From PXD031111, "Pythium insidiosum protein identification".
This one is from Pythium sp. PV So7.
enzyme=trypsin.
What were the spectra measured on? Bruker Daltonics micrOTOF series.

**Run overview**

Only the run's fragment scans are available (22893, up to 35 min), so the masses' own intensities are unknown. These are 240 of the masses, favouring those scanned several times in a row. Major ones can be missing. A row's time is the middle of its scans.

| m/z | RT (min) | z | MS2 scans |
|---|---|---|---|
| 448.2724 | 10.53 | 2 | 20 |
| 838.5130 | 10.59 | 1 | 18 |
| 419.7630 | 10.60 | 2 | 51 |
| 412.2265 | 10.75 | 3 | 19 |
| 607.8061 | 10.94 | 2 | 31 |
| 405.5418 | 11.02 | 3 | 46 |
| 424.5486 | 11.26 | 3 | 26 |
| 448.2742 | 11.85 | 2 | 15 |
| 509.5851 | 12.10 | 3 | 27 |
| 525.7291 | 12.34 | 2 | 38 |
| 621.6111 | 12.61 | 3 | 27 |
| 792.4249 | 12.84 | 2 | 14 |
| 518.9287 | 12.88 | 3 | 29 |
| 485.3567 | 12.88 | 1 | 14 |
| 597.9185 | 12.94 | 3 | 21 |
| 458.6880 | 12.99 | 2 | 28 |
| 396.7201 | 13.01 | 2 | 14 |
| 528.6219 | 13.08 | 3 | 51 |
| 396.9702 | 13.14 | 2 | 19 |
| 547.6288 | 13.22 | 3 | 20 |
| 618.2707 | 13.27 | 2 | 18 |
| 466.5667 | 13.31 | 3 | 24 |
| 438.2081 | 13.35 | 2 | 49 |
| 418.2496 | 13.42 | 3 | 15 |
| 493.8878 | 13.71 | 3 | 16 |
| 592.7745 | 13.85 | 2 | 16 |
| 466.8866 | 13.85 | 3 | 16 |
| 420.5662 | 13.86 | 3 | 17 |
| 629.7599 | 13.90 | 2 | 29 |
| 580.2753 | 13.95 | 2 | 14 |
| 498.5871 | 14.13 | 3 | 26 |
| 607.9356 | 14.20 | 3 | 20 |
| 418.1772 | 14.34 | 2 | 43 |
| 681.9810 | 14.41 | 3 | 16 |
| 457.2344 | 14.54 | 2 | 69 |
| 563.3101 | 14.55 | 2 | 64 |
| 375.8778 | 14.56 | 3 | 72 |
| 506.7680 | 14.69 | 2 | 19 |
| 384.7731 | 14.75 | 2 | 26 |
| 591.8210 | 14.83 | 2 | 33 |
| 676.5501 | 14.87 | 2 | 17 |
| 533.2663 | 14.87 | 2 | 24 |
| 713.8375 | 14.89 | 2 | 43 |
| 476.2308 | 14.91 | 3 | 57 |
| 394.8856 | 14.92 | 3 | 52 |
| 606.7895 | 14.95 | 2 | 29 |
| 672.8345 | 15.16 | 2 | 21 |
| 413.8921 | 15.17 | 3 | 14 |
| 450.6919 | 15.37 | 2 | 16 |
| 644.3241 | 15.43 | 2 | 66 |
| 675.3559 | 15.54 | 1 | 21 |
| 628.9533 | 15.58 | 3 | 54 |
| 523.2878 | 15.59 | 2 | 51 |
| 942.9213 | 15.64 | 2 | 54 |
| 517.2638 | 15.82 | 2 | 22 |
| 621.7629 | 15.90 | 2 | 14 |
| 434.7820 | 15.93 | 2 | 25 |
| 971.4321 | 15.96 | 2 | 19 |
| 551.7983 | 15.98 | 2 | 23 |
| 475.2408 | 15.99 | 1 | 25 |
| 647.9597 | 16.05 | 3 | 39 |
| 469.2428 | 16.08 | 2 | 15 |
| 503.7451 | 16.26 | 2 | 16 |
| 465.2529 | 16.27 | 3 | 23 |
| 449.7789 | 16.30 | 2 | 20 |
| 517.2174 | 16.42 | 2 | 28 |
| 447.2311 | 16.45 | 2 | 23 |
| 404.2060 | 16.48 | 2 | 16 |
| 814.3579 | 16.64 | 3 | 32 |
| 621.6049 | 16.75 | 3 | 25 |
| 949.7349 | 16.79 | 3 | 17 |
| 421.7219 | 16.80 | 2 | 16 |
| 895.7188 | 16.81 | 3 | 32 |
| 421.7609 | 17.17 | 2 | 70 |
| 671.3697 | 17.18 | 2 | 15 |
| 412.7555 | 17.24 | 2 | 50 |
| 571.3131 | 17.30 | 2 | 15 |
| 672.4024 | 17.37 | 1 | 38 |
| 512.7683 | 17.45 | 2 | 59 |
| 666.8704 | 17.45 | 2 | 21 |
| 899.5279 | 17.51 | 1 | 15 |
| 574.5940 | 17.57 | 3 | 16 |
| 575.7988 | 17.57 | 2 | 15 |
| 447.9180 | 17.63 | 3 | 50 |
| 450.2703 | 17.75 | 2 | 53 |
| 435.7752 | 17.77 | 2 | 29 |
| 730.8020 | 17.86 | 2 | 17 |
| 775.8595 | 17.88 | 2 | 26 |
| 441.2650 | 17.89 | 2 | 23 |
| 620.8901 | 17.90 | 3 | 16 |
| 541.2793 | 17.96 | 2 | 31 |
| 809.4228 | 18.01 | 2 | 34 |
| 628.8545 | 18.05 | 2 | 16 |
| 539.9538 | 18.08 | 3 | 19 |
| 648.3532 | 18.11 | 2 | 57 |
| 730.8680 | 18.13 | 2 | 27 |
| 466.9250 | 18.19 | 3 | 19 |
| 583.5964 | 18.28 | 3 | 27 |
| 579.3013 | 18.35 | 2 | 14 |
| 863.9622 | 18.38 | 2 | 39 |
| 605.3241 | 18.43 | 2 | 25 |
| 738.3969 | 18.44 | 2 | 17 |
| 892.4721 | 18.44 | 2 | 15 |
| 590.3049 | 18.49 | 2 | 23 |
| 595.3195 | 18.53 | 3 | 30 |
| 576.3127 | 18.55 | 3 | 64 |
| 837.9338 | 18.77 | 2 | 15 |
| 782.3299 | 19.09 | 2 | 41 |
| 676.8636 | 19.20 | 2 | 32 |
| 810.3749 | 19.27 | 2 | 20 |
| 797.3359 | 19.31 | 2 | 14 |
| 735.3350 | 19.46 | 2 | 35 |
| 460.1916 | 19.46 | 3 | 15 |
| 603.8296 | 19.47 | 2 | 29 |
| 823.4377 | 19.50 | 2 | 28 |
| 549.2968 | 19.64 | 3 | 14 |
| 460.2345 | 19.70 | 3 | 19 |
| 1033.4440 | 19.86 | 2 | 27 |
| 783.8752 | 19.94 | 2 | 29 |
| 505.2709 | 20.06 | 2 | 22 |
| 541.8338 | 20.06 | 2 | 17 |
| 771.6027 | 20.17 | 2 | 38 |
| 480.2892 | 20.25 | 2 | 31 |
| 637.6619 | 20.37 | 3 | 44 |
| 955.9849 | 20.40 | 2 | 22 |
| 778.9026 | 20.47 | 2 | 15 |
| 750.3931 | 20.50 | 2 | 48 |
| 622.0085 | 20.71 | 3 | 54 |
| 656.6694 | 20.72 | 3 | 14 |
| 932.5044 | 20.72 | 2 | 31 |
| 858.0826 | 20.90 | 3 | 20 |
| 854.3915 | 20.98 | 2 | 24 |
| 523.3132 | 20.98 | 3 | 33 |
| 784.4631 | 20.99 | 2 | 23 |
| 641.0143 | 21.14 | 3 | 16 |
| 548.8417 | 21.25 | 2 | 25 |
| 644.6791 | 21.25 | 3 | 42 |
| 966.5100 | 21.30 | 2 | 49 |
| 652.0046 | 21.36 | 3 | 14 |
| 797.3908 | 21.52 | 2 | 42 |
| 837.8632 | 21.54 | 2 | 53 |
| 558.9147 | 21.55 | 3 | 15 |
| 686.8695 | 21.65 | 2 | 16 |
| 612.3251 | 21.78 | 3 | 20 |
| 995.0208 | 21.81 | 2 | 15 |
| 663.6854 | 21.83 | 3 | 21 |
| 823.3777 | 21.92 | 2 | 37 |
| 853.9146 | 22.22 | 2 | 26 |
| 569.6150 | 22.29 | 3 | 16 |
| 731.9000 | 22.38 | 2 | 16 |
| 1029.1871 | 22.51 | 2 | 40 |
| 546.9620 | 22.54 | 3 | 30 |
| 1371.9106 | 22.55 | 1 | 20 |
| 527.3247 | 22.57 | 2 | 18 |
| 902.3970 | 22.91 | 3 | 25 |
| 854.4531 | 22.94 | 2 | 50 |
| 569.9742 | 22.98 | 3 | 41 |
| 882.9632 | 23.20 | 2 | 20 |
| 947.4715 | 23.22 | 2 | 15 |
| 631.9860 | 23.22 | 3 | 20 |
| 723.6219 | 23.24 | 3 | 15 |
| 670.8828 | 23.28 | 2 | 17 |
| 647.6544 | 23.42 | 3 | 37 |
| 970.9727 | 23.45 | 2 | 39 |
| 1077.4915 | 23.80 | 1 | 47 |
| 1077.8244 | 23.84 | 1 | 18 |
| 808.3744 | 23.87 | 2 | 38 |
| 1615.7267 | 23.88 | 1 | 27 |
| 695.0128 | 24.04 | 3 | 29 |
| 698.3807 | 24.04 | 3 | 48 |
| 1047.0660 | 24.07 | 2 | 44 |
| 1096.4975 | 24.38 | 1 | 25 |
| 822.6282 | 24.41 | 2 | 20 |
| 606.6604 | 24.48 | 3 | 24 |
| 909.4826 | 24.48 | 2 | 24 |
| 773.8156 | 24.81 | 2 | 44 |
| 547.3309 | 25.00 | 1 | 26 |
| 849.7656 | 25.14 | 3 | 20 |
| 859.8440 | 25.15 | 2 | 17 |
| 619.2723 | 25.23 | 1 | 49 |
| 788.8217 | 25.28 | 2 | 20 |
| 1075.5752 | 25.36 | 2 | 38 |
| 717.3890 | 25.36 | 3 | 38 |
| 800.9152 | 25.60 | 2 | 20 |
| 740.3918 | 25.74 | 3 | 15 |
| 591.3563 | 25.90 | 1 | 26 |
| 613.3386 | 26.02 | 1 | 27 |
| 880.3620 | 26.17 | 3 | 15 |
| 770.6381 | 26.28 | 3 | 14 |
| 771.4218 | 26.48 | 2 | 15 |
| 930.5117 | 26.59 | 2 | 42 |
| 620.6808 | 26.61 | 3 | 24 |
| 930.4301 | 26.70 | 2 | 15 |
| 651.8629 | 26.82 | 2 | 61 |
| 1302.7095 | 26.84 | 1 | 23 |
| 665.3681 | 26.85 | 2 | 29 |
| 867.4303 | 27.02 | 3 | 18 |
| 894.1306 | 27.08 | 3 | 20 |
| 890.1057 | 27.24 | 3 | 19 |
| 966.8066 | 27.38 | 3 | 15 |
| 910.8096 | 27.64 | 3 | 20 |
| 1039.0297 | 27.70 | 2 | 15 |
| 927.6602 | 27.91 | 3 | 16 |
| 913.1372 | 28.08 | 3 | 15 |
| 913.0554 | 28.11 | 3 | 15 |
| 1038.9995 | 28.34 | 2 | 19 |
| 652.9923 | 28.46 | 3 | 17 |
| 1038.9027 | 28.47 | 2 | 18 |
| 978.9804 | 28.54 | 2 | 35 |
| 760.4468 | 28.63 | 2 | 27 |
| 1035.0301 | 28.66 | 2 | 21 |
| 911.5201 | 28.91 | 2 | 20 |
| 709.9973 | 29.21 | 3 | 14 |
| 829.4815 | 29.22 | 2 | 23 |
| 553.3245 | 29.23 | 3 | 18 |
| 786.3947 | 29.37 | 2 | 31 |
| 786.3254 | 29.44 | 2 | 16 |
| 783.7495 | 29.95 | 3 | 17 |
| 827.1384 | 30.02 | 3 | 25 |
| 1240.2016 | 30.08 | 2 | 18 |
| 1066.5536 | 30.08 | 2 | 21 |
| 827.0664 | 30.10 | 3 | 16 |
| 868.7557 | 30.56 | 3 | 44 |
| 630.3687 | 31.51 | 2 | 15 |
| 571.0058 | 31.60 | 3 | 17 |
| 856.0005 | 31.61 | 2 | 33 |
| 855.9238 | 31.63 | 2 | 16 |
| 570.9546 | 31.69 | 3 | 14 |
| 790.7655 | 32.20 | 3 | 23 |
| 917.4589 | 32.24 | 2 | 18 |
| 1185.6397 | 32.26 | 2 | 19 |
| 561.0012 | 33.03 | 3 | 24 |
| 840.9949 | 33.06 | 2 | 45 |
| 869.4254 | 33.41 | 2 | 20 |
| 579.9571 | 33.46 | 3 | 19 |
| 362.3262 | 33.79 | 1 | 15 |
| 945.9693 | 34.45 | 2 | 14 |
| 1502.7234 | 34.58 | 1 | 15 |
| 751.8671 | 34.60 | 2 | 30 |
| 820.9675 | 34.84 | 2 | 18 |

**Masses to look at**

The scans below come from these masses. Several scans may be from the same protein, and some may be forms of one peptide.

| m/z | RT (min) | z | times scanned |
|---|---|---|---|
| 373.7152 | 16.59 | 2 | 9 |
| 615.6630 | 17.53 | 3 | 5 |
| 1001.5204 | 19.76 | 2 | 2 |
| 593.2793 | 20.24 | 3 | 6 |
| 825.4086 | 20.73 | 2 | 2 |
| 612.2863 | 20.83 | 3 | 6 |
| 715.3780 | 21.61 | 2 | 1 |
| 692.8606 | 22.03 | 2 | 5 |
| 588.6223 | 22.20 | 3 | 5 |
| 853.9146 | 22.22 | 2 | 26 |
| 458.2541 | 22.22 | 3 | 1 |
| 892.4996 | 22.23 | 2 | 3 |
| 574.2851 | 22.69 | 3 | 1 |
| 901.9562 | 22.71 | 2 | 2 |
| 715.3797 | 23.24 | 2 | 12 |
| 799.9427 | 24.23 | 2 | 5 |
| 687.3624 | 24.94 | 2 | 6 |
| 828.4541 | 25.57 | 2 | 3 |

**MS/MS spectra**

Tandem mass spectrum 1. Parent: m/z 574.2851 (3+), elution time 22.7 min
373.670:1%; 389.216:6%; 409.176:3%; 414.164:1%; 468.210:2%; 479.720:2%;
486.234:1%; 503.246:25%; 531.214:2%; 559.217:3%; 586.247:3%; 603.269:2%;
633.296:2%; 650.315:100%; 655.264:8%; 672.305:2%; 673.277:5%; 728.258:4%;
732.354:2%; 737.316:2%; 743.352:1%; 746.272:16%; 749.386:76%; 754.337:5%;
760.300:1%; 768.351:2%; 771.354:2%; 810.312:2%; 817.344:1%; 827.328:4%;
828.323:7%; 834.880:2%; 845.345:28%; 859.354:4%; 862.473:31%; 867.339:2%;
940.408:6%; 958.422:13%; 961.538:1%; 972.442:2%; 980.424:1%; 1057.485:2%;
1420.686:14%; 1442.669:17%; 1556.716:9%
Assignment: ATNPSDC[Propionamide]VLVFNDVR
Confidence in the match: 40%
Alternative assignments: none of these [60%]
From: Elicitin (ELI025, A0A0E4BYN6, Pythium insidiosum), if the peptide is right
Assigned peaks: y3 at 389.216; y4-NH3 at 486.234; y4 at 503.246; b6 at 586.247; y5-NH3 at 633.296; y5 at 650.315; y6-NH3 at 732.354; y6 at 749.386; b7 at 760.300; b8 at 859.354; y7 at 862.473; y8 at 961.538; b9 at 972.442

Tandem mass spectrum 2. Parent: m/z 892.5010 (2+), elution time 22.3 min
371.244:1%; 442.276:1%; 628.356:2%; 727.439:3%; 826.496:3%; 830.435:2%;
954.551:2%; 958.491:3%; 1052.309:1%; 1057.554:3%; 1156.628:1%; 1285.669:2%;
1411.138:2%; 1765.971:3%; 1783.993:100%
Assignment: GKSILEVVQSATEAPVR
Confidence in the match: 90%
From: Superoxide dismutase (P43SY_007934, A0AAD5QAV2, Pythium insidiosum)
Assigned peaks: y3 at 371.244; y4 at 442.276; b6 at 628.356; b7 at 727.439; b8 at 826.496; y8 at 830.435; b9 at 954.551; y9 at 958.491; y10 at 1057.554; y11 at 1156.628; y12 at 1285.669; parent at 1783.993

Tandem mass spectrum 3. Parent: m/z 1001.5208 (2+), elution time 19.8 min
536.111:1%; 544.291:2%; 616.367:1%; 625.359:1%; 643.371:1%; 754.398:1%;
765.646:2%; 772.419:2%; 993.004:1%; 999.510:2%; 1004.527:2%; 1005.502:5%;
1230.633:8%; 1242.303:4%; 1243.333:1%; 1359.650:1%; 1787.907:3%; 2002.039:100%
Assignment: TITLDVEPSDSIDNVKQK
Confidence in the match: 90%
From: Ubiquitin-like domain-containing protein (Poli38472_006729, A0A8K1C5A6, Pythium oligandrum)
Assigned peaks: b5 at 544.291; y5 at 616.367; b6-H2O at 625.359; b6 at 643.371; b7-H2O at 754.398; b7 at 772.419; parent-NH3++ at 993.004; y11 at 1230.633; y12 at 1359.650; y16 at 1787.907; parent at 2002.039

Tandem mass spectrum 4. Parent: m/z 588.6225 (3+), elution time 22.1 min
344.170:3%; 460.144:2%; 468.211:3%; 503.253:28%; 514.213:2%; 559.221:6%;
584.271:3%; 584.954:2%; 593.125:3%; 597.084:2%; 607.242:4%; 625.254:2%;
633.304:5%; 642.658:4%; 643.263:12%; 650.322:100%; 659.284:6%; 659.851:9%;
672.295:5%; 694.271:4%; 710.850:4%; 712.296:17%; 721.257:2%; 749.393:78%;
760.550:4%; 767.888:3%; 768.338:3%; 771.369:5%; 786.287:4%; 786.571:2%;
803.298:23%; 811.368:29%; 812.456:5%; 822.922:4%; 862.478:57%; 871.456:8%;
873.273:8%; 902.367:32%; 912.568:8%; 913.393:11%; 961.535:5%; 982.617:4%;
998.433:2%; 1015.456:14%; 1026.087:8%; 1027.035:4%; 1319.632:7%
Assignment: [Carbamidomethyl]-ATNPSDC[Carbamidomethyl]VLVFNDVR
Confidence in the match: 70%
Alternative assignments: none of these [30%]
From: Elicitin (ELI025, A0A0E4BYN6, Pythium insidiosum), if the peptide is right
Assigned peaks: y4 at 503.253; int(PSDC[Carbamidomethyl]V) at 559.221; b6-H2O at 625.254; y5-NH3 at 633.304; b6 at 643.263; y5 at 650.322; y12++ at 710.850; y6 at 749.393; b7-NH3 at 786.287; b7 at 803.298; y7 at 862.478; b8 at 902.367; y8 at 961.535; b9-NH3 at 998.433; b9 at 1015.456

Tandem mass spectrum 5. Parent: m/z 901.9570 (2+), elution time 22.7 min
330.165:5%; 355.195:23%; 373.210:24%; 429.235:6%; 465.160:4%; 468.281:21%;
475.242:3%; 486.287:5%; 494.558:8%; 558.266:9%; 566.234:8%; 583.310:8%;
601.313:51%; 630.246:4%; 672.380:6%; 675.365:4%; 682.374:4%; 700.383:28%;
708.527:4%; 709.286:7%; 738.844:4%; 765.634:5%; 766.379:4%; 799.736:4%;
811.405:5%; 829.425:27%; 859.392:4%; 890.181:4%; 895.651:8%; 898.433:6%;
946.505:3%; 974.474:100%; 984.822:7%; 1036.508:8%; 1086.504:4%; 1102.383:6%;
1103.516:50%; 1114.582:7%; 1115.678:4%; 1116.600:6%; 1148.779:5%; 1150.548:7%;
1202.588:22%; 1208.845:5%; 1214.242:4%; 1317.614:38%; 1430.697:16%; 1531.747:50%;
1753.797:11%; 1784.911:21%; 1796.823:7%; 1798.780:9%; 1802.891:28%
Assignment: [Carbamidomethyl]-TITLDVEPSDSIDNVK
Confidence in the match: 65%
Alternative assignments: none of these [35%]
From: Ubiquitin-like domain-containing protein (Poli38472_006729, A0A8K1C5A6, Pythium oligandrum), if the peptide is right
Assigned peaks: int(TLD) at 330.165; b3-H2O at 355.195; b3 at 373.210; int(TLDV) at 429.235; b4-H2O at 468.281; y4 at 475.242; b4 at 486.287; b5-H2O at 583.310; b5 at 601.313; y6 at 675.365; b6-H2O at 682.374; b6 at 700.383; y14++ at 766.379; b7-H2O at 811.405; b7 at 829.425; y9 at 974.474; y10-NH3 at 1086.504; y10 at 1103.516; y11 at 1202.588; y12 at 1317.614; y13 at 1430.697; y14 at 1531.747; parent at 1802.891

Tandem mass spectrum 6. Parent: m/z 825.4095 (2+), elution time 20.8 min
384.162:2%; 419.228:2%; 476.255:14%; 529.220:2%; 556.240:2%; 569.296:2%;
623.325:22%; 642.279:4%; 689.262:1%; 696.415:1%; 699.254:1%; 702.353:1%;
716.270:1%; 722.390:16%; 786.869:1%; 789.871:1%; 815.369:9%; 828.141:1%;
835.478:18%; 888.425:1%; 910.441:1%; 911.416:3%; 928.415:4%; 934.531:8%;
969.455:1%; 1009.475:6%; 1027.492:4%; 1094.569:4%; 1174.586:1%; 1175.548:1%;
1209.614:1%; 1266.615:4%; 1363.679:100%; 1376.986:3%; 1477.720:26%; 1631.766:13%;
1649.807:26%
Assignment: ATNPSDCVLVFNDVR
Confidence in the match: 55%
Alternative assignments: none of these [45%]
From: Elicitin (ELI025, A0A0E4BYN6, Pythium insidiosum), if the peptide is right
Assigned peaks: b7 at 689.262; y11 at 1266.615; y12 at 1363.679; y13 at 1477.720; parent at 1649.807

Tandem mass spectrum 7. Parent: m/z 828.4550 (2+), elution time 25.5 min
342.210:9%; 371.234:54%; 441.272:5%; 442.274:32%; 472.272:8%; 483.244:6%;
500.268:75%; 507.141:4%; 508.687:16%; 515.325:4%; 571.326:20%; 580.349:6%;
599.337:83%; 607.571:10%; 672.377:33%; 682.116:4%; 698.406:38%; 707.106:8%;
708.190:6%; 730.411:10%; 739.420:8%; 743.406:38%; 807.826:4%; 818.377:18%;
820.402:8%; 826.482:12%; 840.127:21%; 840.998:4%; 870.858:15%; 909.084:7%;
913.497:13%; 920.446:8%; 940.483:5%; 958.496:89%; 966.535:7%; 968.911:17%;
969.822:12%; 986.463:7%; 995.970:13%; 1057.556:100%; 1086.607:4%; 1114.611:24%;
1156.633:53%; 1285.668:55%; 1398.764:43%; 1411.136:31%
Relative to scan 2, this peptide measures about 128.09 Da lighter. Recurring here: scan 2's y4, y9, y10 and y11. Moved by the same mass: that scan's b6 to 500.268 (b4 here), b7 to 599.337 (b5 here), b8 to 698.406 (b6 here).
Assignment: [Carbamidomethyl]-SILEVVQSATEAPVR
Confidence in the match: 70%
Alternative assignments: none of these [30%]
From: Superoxide dismutase (P43SY_007934, A0AAD5QAV2, Pythium insidiosum), if the peptide is right
Assigned peaks: b3 at 371.234; int(LEVV) at 441.272; y4 at 442.274; b4 at 500.268; y5 at 571.326; b5 at 599.337; y6 at 672.377; b6 at 698.406; y7 at 743.406; b7 at 826.482; b8 at 913.497; y9-H2O at 940.483; y9 at 958.496; b9-H2O at 966.535; y10 at 1057.556; y11 at 1156.633; b12 at 1285.668; y13 at 1398.764

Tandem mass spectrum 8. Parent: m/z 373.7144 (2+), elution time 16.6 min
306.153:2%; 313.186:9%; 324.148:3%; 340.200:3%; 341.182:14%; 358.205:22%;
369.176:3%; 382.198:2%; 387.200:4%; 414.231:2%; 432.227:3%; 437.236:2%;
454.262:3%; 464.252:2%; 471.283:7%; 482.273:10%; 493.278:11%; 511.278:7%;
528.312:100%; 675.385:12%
Assignment: unidentified

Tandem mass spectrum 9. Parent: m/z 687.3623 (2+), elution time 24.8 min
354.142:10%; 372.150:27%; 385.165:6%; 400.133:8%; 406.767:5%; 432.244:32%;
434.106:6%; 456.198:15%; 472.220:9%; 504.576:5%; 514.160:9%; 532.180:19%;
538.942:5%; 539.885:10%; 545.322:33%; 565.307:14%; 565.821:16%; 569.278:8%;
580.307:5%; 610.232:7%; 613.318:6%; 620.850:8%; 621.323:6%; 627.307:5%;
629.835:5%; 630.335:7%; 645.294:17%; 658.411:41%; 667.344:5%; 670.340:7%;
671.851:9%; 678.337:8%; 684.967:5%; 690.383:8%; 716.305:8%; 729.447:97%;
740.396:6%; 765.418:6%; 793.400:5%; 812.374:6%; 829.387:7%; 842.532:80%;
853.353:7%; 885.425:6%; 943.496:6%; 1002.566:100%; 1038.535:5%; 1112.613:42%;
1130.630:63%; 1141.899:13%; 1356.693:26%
Assignment: N[Deamidated]QQC[Carbamidomethyl]LALLDAVK
Confidence in the match: 95%
From: Elicitin (ELI025, A0A0E4BYN6, Pythium insidiosum)
Assigned peaks: b3-H2O at 354.142; b3 at 372.150; y4 at 432.244; b4 at 532.180; y5 at 545.322; y10++ at 565.821; y11-NH3++ at 621.323; y11++ at 629.835; y11++ M+1 at 630.335; y6 at 658.411; b6 at 716.305; y7 at 729.447; b7 at 829.387; y8 at 842.532; y9 at 1002.566; y10-H2O at 1112.613; y10 at 1130.630

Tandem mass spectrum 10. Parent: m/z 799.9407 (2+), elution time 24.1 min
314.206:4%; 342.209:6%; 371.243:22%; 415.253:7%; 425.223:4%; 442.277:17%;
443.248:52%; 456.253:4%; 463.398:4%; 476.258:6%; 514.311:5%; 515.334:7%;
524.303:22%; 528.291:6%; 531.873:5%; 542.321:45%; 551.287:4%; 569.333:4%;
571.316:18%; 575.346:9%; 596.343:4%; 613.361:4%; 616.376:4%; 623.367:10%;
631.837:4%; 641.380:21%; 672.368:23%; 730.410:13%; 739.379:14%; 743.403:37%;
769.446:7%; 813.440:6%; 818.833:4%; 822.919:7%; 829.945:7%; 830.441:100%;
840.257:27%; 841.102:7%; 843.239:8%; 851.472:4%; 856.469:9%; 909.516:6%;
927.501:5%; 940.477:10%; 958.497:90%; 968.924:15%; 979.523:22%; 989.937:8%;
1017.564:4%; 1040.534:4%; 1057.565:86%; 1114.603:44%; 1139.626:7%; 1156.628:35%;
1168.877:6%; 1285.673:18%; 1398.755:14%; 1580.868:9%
Against scan 2, the neutral mass is about 185.12 Da lighter. The peaks in common include scan 2's y3, y4, y8, y9, y10, y11 and y12. Shifted by that mass: scan 2's b7 to 542.321 (b5 here), b8 to 641.380 (b6 here), b9 to 769.446 (b7 here).
Assignment: SILEVVQSATEAPVR
Confidence in the match: 99%
From: Superoxide dismutase (P43SY_007934, A0AAD5QAV2, Pythium insidiosum)
Assigned peaks: b3 at 314.206; y3 at 371.243; a4 at 415.253; y4 at 442.277; b4 at 443.248; b5-H2O at 524.303; b5 at 542.321; y5 at 571.316; b6-H2O at 623.367; b6 at 641.380; y6 at 672.368; y7 at 743.403; b7 at 769.446; y8 at 830.441; b8 at 856.469; b9-H2O at 909.516; b9 at 927.501; y9-H2O at 940.477; y9 at 958.497; y10-NH3 at 1040.534; y10 at 1057.565; y11-NH3 at 1139.626; y11 at 1156.628; y12 at 1285.673; y13 at 1398.755

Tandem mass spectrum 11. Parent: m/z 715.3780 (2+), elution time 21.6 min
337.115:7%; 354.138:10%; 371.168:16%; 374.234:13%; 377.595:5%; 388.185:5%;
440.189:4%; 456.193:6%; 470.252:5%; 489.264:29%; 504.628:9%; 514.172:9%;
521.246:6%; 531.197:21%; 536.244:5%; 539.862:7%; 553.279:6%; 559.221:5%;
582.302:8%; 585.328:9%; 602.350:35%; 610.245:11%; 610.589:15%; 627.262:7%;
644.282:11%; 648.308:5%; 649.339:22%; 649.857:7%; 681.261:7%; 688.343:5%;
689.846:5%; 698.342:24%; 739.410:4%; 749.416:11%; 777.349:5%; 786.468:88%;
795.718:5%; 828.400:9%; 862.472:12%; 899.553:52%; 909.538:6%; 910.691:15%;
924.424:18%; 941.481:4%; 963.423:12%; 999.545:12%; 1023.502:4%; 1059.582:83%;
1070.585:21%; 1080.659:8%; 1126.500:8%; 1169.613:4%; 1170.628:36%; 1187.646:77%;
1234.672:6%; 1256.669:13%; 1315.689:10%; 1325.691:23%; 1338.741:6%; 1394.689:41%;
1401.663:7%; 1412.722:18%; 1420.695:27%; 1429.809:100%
Assignment: NQQC[Carbamidomethyl]LALLD[Carbamidomethyl]AVK
Confidence in the match: 35%
Alternative assignments: NQQC[Carbamidomethyl]LALLDAVK[Carbamidomethyl] [20%]; none of these [45%]
The fragments leave the site open.
From: Elicitin (ELI025, A0A0E4BYN6, Pythium insidiosum), if the peptide is right
Assigned peaks, assuming the first: b3-NH3 at 354.138; b3 at 371.168; y4 at 489.264; b4-NH3 at 514.172; b4 at 531.197; y5-NH3 at 585.328; y5 at 602.350; b5-NH3 at 627.262; b5 at 644.282; y11-H2O++ at 649.339; y7 at 786.468; b7 at 828.400; y8 at 899.553; b8 at 941.481; y9 at 1059.582; y10-NH3 at 1170.628; y10 at 1187.646; y11 at 1315.689

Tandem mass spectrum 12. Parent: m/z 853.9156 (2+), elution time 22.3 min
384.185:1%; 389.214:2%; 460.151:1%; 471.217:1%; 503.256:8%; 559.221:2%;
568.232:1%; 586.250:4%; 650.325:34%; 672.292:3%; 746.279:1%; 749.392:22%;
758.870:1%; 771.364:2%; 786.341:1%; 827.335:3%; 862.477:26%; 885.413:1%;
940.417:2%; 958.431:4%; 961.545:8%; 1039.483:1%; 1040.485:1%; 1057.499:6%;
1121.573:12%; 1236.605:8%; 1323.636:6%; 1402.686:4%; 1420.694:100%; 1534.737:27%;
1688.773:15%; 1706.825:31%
Assignment: ATNPSDC[Carbamidomethyl]VLVFNDVR
Confidence in the match: 99%
From: Elicitin (ELI025, A0A0E4BYN6, Pythium insidiosum)
Assigned peaks: b4 at 384.185; y3 at 389.214; int(PSDC[Carbamidomethyl]) at 460.151; b5 at 471.217; y4 at 503.256; int(PSDC[Carbamidomethyl]V) at 559.221; b6-H2O at 568.232; b6 at 586.250; y5 at 650.325; b7 at 746.279; y6 at 749.392; y13-H2O++ at 758.870; b8-H2O at 827.335; y7 at 862.477; b9-H2O at 940.417; b9 at 958.431; y8 at 961.545; b10-H2O at 1039.483; b10-H2O M+1 at 1040.485; b10 at 1057.499; y9 at 1121.573; y10 at 1236.605; y11 at 1323.636; y12-H2O at 1402.686; y12 at 1420.694; y13 at 1534.737; parent at 1706.825

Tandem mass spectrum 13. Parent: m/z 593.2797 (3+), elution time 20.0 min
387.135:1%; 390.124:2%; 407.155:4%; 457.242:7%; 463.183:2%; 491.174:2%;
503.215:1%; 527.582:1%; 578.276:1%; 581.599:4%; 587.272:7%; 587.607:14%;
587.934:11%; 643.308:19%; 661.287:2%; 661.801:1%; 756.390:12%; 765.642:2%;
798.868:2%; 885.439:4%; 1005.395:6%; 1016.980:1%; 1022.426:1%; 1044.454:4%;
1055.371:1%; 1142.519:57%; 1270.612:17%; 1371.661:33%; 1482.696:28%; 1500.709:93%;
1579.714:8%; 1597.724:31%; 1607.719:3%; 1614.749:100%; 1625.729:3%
Assignment: YNETKPC[Carbamidomethyl]ELADYFK
Confidence in the match: 99%
From: Elicitin (ELI025, A0A0E4BYN6, Pythium insidiosum)
Assigned peaks: int(PC[Carbamidomethyl]E) at 387.135; b3-NH3 at 390.124; b3 at 407.155; y3 at 457.242; b4-NH3 at 491.174; parent-H2O+++ at 587.272; parent-NH3+++ at 587.607; y5 at 643.308; b11++ at 661.287; y6 at 756.390; y13-H2O++ at 798.868; y7 at 885.439; b8-NH3 at 1005.395; b8 at 1022.426; y9 at 1142.519; y10 at 1270.612; y11 at 1371.661; y12-H2O at 1482.696; y12 at 1500.709; y13-NH3 at 1597.724; y13 at 1614.749

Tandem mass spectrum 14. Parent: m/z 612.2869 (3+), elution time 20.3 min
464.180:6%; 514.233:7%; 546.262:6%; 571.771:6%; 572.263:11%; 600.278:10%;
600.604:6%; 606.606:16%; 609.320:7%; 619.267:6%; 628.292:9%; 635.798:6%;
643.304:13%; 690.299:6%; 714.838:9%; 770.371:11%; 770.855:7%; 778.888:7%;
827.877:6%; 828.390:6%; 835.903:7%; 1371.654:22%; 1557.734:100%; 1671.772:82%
Relative to scan 13, this peptide measures about 57.02 Da heavier. Recurring here: that scan's y5 and y11. Moved by the same mass: scan 13's b3 to 464.180.
Assignment: [Carbamidomethyl]-YNETKPC[Carbamidomethyl]ELADYFK
Confidence in the match: 85%
Alternative assignments: none of these [15%]
From: Elicitin (ELI025, A0A0E4BYN6, Pythium insidiosum)
Assigned peaks: b3 at 464.180; y8-H2O++ at 514.233; y9++ at 571.771; y4 at 572.263; parent-NH3+++ at 606.606; y10++ at 635.798; y5 at 643.304; y11 at 1371.654

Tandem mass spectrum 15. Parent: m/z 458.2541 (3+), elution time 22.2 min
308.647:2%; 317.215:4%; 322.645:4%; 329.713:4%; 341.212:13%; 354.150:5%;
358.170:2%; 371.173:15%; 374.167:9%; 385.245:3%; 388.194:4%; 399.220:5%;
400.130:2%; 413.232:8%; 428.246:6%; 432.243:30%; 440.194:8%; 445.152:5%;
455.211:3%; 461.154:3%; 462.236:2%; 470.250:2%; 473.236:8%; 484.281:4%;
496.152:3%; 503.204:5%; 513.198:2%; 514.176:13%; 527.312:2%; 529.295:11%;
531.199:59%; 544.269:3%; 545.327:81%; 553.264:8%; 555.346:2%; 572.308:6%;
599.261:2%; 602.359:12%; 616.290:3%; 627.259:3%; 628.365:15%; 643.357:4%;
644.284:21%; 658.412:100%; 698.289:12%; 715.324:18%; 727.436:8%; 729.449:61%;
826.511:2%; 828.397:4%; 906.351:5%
Compared with scan 9, the neutral mass is about 0.97 Da lighter. The peaks in common include scan 9's y4, y5, y6 and y7. Shifted by that mass: scan 9's b3 to 371.173, b4 to 531.199, b6 to 715.324.
Assignment: NQQC[Carbamidomethyl]LALLDAVK
Confidence in the match: 90%
From: Elicitin (ELI025, A0A0E4BYN6, Pythium insidiosum)
Assigned peaks: y3 at 317.215; y6++ at 329.713; b3 at 371.173; y4 at 432.243; a4 at 503.204; b4-NH3 at 514.176; y5-H2O at 527.312; b4 at 531.199; y5 at 545.327; a5 at 616.290; b5-NH3 at 627.259; b5 at 644.284; y6 at 658.412; b6-NH3 at 698.289; b6 at 715.324; y7 at 729.449; b7 at 828.397

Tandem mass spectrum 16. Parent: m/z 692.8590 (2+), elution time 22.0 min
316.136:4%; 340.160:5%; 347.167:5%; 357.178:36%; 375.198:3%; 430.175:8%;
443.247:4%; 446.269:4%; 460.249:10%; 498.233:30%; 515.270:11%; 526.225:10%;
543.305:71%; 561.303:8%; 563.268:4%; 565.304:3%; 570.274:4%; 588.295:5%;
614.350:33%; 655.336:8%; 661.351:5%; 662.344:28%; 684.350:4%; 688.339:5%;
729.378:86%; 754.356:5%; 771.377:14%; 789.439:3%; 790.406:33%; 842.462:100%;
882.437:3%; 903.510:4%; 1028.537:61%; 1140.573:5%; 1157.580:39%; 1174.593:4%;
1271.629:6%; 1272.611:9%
Assignment: INEWLDAPGIEK
Confidence in the match: 99%
From: glucan endo-1,3-beta-D-glucosidase (P43SY_009662, A0AAD5LAH7, Pythium insidiosum)
Assigned peaks: b3 at 357.178; int(NEW) at 430.175; y4 at 446.269; b4-NH3 at 526.225; y5 at 543.305; y6 at 614.350; parent-NH3++ at 684.350; y7 at 729.378; b6 at 771.377; y8 at 842.462; y9 at 1028.537; y10-NH3 at 1140.573; y10 at 1157.580; y11 at 1271.629

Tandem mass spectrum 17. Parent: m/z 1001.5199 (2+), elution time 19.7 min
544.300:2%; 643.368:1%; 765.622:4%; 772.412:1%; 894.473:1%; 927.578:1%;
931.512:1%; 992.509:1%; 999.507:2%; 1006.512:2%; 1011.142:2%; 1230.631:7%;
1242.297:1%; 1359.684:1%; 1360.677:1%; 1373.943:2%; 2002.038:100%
The same precursor as scan 3 and at about the same time. Recurring here: that scan's b5, b6, b7 and y11.
Assignment: TITLDVEPSDSIDNVKQK
Confidence in the match: 60%
Alternative assignments: none of these [40%]
From: Ubiquitin-like domain-containing protein (Poli38472_006729, A0A8K1C5A6, Pythium oligandrum), if the peptide is right
Assigned peaks: b5 at 544.300; b6 at 643.368; b7 at 772.412; y8 at 931.512; parent-H2O++ at 992.509; y11 at 1230.631; y12 at 1359.684; y12 M+1 at 1360.677; parent at 2002.038

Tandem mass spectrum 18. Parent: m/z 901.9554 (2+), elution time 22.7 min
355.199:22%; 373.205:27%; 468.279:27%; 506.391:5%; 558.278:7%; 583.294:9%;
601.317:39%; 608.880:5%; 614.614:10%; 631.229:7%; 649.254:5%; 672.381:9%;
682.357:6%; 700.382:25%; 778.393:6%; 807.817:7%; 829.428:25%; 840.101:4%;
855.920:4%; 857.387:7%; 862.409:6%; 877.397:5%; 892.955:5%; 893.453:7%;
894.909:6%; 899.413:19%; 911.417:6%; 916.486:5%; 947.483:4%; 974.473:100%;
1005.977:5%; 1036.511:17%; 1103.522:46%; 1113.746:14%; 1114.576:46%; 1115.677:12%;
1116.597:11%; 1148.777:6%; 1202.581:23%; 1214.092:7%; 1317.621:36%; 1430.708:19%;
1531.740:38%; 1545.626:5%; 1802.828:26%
Assignment: [Carbamidomethyl]-TITLDVEPSDSIDNVK
Confidence in the match: 35%
Alternative assignments: none of these [65%]
From: Ubiquitin-like domain-containing protein (Poli38472_006729, A0A8K1C5A6, Pythium oligandrum), if the peptide is right
Assigned peaks: b3-H2O at 355.199; b3 at 373.205; b4-H2O at 468.279; b5 at 601.317; b6 at 700.382; b7 at 829.428; parent-H2O++ at 892.955; parent-NH3++ at 893.453; y9 at 974.473; y10 at 1103.522; y11 at 1202.581; y12 at 1317.621; y13 at 1430.708; y14 at 1531.740

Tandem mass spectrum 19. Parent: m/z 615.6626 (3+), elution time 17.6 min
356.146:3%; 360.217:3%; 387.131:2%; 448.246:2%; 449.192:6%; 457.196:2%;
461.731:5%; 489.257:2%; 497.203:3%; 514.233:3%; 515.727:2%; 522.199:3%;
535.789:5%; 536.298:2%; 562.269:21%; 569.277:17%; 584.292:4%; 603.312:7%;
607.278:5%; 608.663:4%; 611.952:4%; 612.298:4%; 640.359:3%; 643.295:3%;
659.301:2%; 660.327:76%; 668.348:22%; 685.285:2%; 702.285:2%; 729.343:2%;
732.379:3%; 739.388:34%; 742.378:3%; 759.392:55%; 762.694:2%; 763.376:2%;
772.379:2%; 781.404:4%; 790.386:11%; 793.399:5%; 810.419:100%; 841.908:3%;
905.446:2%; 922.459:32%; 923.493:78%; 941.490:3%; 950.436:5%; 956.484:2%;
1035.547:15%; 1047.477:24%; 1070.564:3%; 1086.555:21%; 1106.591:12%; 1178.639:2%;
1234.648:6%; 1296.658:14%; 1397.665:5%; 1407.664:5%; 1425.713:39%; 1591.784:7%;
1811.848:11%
Assignment: RNPSNVAAIYVGNENVK
Confidence in the match: 99%
From: glucan endo-1,3-beta-D-glucosidase (P43SY_009662, A0AAD5LAH7, Pythium insidiosum)
Assigned peaks: y3 at 360.217; y8++ at 461.731; y4 at 489.257; b5 at 569.277; y5 at 603.312; y6-NH3 at 643.295; y6 at 660.327; b6 at 668.348; b7 at 739.388; y7-NH3 at 742.378; y7 at 759.392; b8-NH3 at 793.399; b8 at 810.419; y8-NH3 at 905.446; y8 at 922.459; b9 at 923.493; y9 at 1035.547; b10 at 1086.555; y10 at 1106.591

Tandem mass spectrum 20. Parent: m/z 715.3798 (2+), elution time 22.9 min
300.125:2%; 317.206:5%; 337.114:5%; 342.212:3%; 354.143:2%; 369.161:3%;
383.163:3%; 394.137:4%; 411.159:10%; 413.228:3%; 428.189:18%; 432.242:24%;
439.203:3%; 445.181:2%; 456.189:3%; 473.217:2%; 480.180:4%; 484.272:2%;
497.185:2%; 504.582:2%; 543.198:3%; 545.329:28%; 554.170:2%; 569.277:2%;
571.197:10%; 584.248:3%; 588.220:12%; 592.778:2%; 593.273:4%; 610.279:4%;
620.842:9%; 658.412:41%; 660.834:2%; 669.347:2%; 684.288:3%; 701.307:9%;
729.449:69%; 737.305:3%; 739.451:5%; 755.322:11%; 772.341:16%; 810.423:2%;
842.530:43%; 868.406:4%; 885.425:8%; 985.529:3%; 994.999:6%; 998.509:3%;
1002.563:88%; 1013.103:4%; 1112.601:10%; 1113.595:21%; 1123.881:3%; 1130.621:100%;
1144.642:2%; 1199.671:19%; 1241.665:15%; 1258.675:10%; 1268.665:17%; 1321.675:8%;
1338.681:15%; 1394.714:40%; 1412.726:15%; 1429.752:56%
Against scan 15, this peptide measures about 57.00 Da heavier. Recurring here: that scan's y4, y5, y6 and y7. Shifted by that mass: scan 15's b6 to 772.341.
Assignment: [Carbamidomethyl]-NQQC[Carbamidomethyl]LALLDAVK
Confidence in the match: 70%
Alternative assignments: none of these [30%]
From: Elicitin (ELI025, A0A0E4BYN6, Pythium insidiosum), if the peptide is right
Assigned peaks: b2 at 300.125; b3-NH3 at 411.159; b3 at 428.189; y4 at 432.242; int(QC[Carbamidomethyl]LA) at 473.217; y5 at 545.329; b4-NH3 at 571.197; b4 at 588.220; y11-H2O++ at 620.842; y6 at 658.412; b5 at 701.307; y7 at 729.449; b6-NH3 at 755.322; b6 at 772.341; y8 at 842.530; b7-NH3 at 868.406; b7 at 885.425; y9-NH3 at 985.529; b8 at 998.509; y9 at 1002.563; y10-H2O at 1112.601; y10-NH3 at 1113.595; y10 at 1130.621; y11-NH3 at 1241.665; y11 at 1258.675; parent at 1429.752

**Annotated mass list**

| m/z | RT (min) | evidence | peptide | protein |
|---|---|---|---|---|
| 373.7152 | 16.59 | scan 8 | unknown | - |
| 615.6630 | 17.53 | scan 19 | RNPSNVAAIYVGNENVK | glucan endo-1,3-beta-D-glucosidase (A0AAD5LAH7) |
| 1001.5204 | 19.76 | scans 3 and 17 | TITLDVEPSDSIDNVKQK | Ubiquitin-like domain-containing protein (A0A8K1C5A6) |
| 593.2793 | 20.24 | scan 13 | YNETKPC[Carbamidomethyl]ELADYFK | ELI025 |
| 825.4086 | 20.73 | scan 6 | ATNPSDCVLVFNDVR (uncertain) | ELI025, if the peptide is right |
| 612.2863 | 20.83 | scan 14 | [Carbamidomethyl]-YNETKPC[Carbamidomethyl]ELADYFK | ELI025 |
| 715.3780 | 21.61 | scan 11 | NQQC[Carbamidomethyl]LALLD[Carbamidomethyl]AVK (only a guess) | ELI025, if the peptide is right |
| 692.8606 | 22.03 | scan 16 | INEWLDAPGIEK | glucan endo-1,3-beta-D-glucosidase (A0AAD5LAH7) |
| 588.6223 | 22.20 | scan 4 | [Carbamidomethyl]-ATNPSDC[Carbamidomethyl]VLVFNDVR (uncertain) | ELI025, if the peptide is right |
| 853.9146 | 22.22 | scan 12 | ATNPSDC[Carbamidomethyl]VLVFNDVR | ELI025 |
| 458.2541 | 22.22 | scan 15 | NQQC[Carbamidomethyl]LALLDAVK | ELI025 |
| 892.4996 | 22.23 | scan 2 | GKSILEVVQSATEAPVR | Superoxide dismutase (A0AAD5QAV2) |
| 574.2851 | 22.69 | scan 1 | ATNPSDC[Propionamide]VLVFNDVR (only a guess) | ELI025, if the peptide is right |
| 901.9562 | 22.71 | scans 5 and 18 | [Carbamidomethyl]-TITLDVEPSDSIDNVK (uncertain) | Ubiquitin-like domain-containing protein (A0A8K1C5A6), if the peptide is right |
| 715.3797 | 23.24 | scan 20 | [Carbamidomethyl]-NQQC[Carbamidomethyl]LALLDAVK (uncertain) | ELI025, if the peptide is right |
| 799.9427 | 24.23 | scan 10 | SILEVVQSATEAPVR | Superoxide dismutase (A0AAD5QAV2) |
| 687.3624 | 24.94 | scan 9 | N[Deamidated]QQC[Carbamidomethyl]LALLDAVK | ELI025 |
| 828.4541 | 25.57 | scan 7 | [Carbamidomethyl]-SILEVVQSATEAPVR (uncertain) | Superoxide dismutase (A0AAD5QAV2), if the peptide is right |

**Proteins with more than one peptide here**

- Scans 2 and 10: 2 peptides of Superoxide dismutase (P43SY_007934, A0AAD5QAV2, Pythium insidiosum). These scans cover residues 53-69 of its 213 residues. Scan 7 may belong here too.
- Scans 9, 12, 13, 14 and 15: 3 peptides of Elicitin (ELI025, A0A0E4BYN6, Pythium insidiosum). These scans cover residues 21-34 and 73-99 of its 112 residues. Scans 1, 4, 6, 11 and 20 may belong here too.
- Scans 16 and 19: 2 peptides of glucan endo-1,3-beta-D-glucosidase (P43SY_009662, A0AAD5LAH7, Pythium insidiosum). These scans cover residues 106-122 and 158-169 of its 410 residues.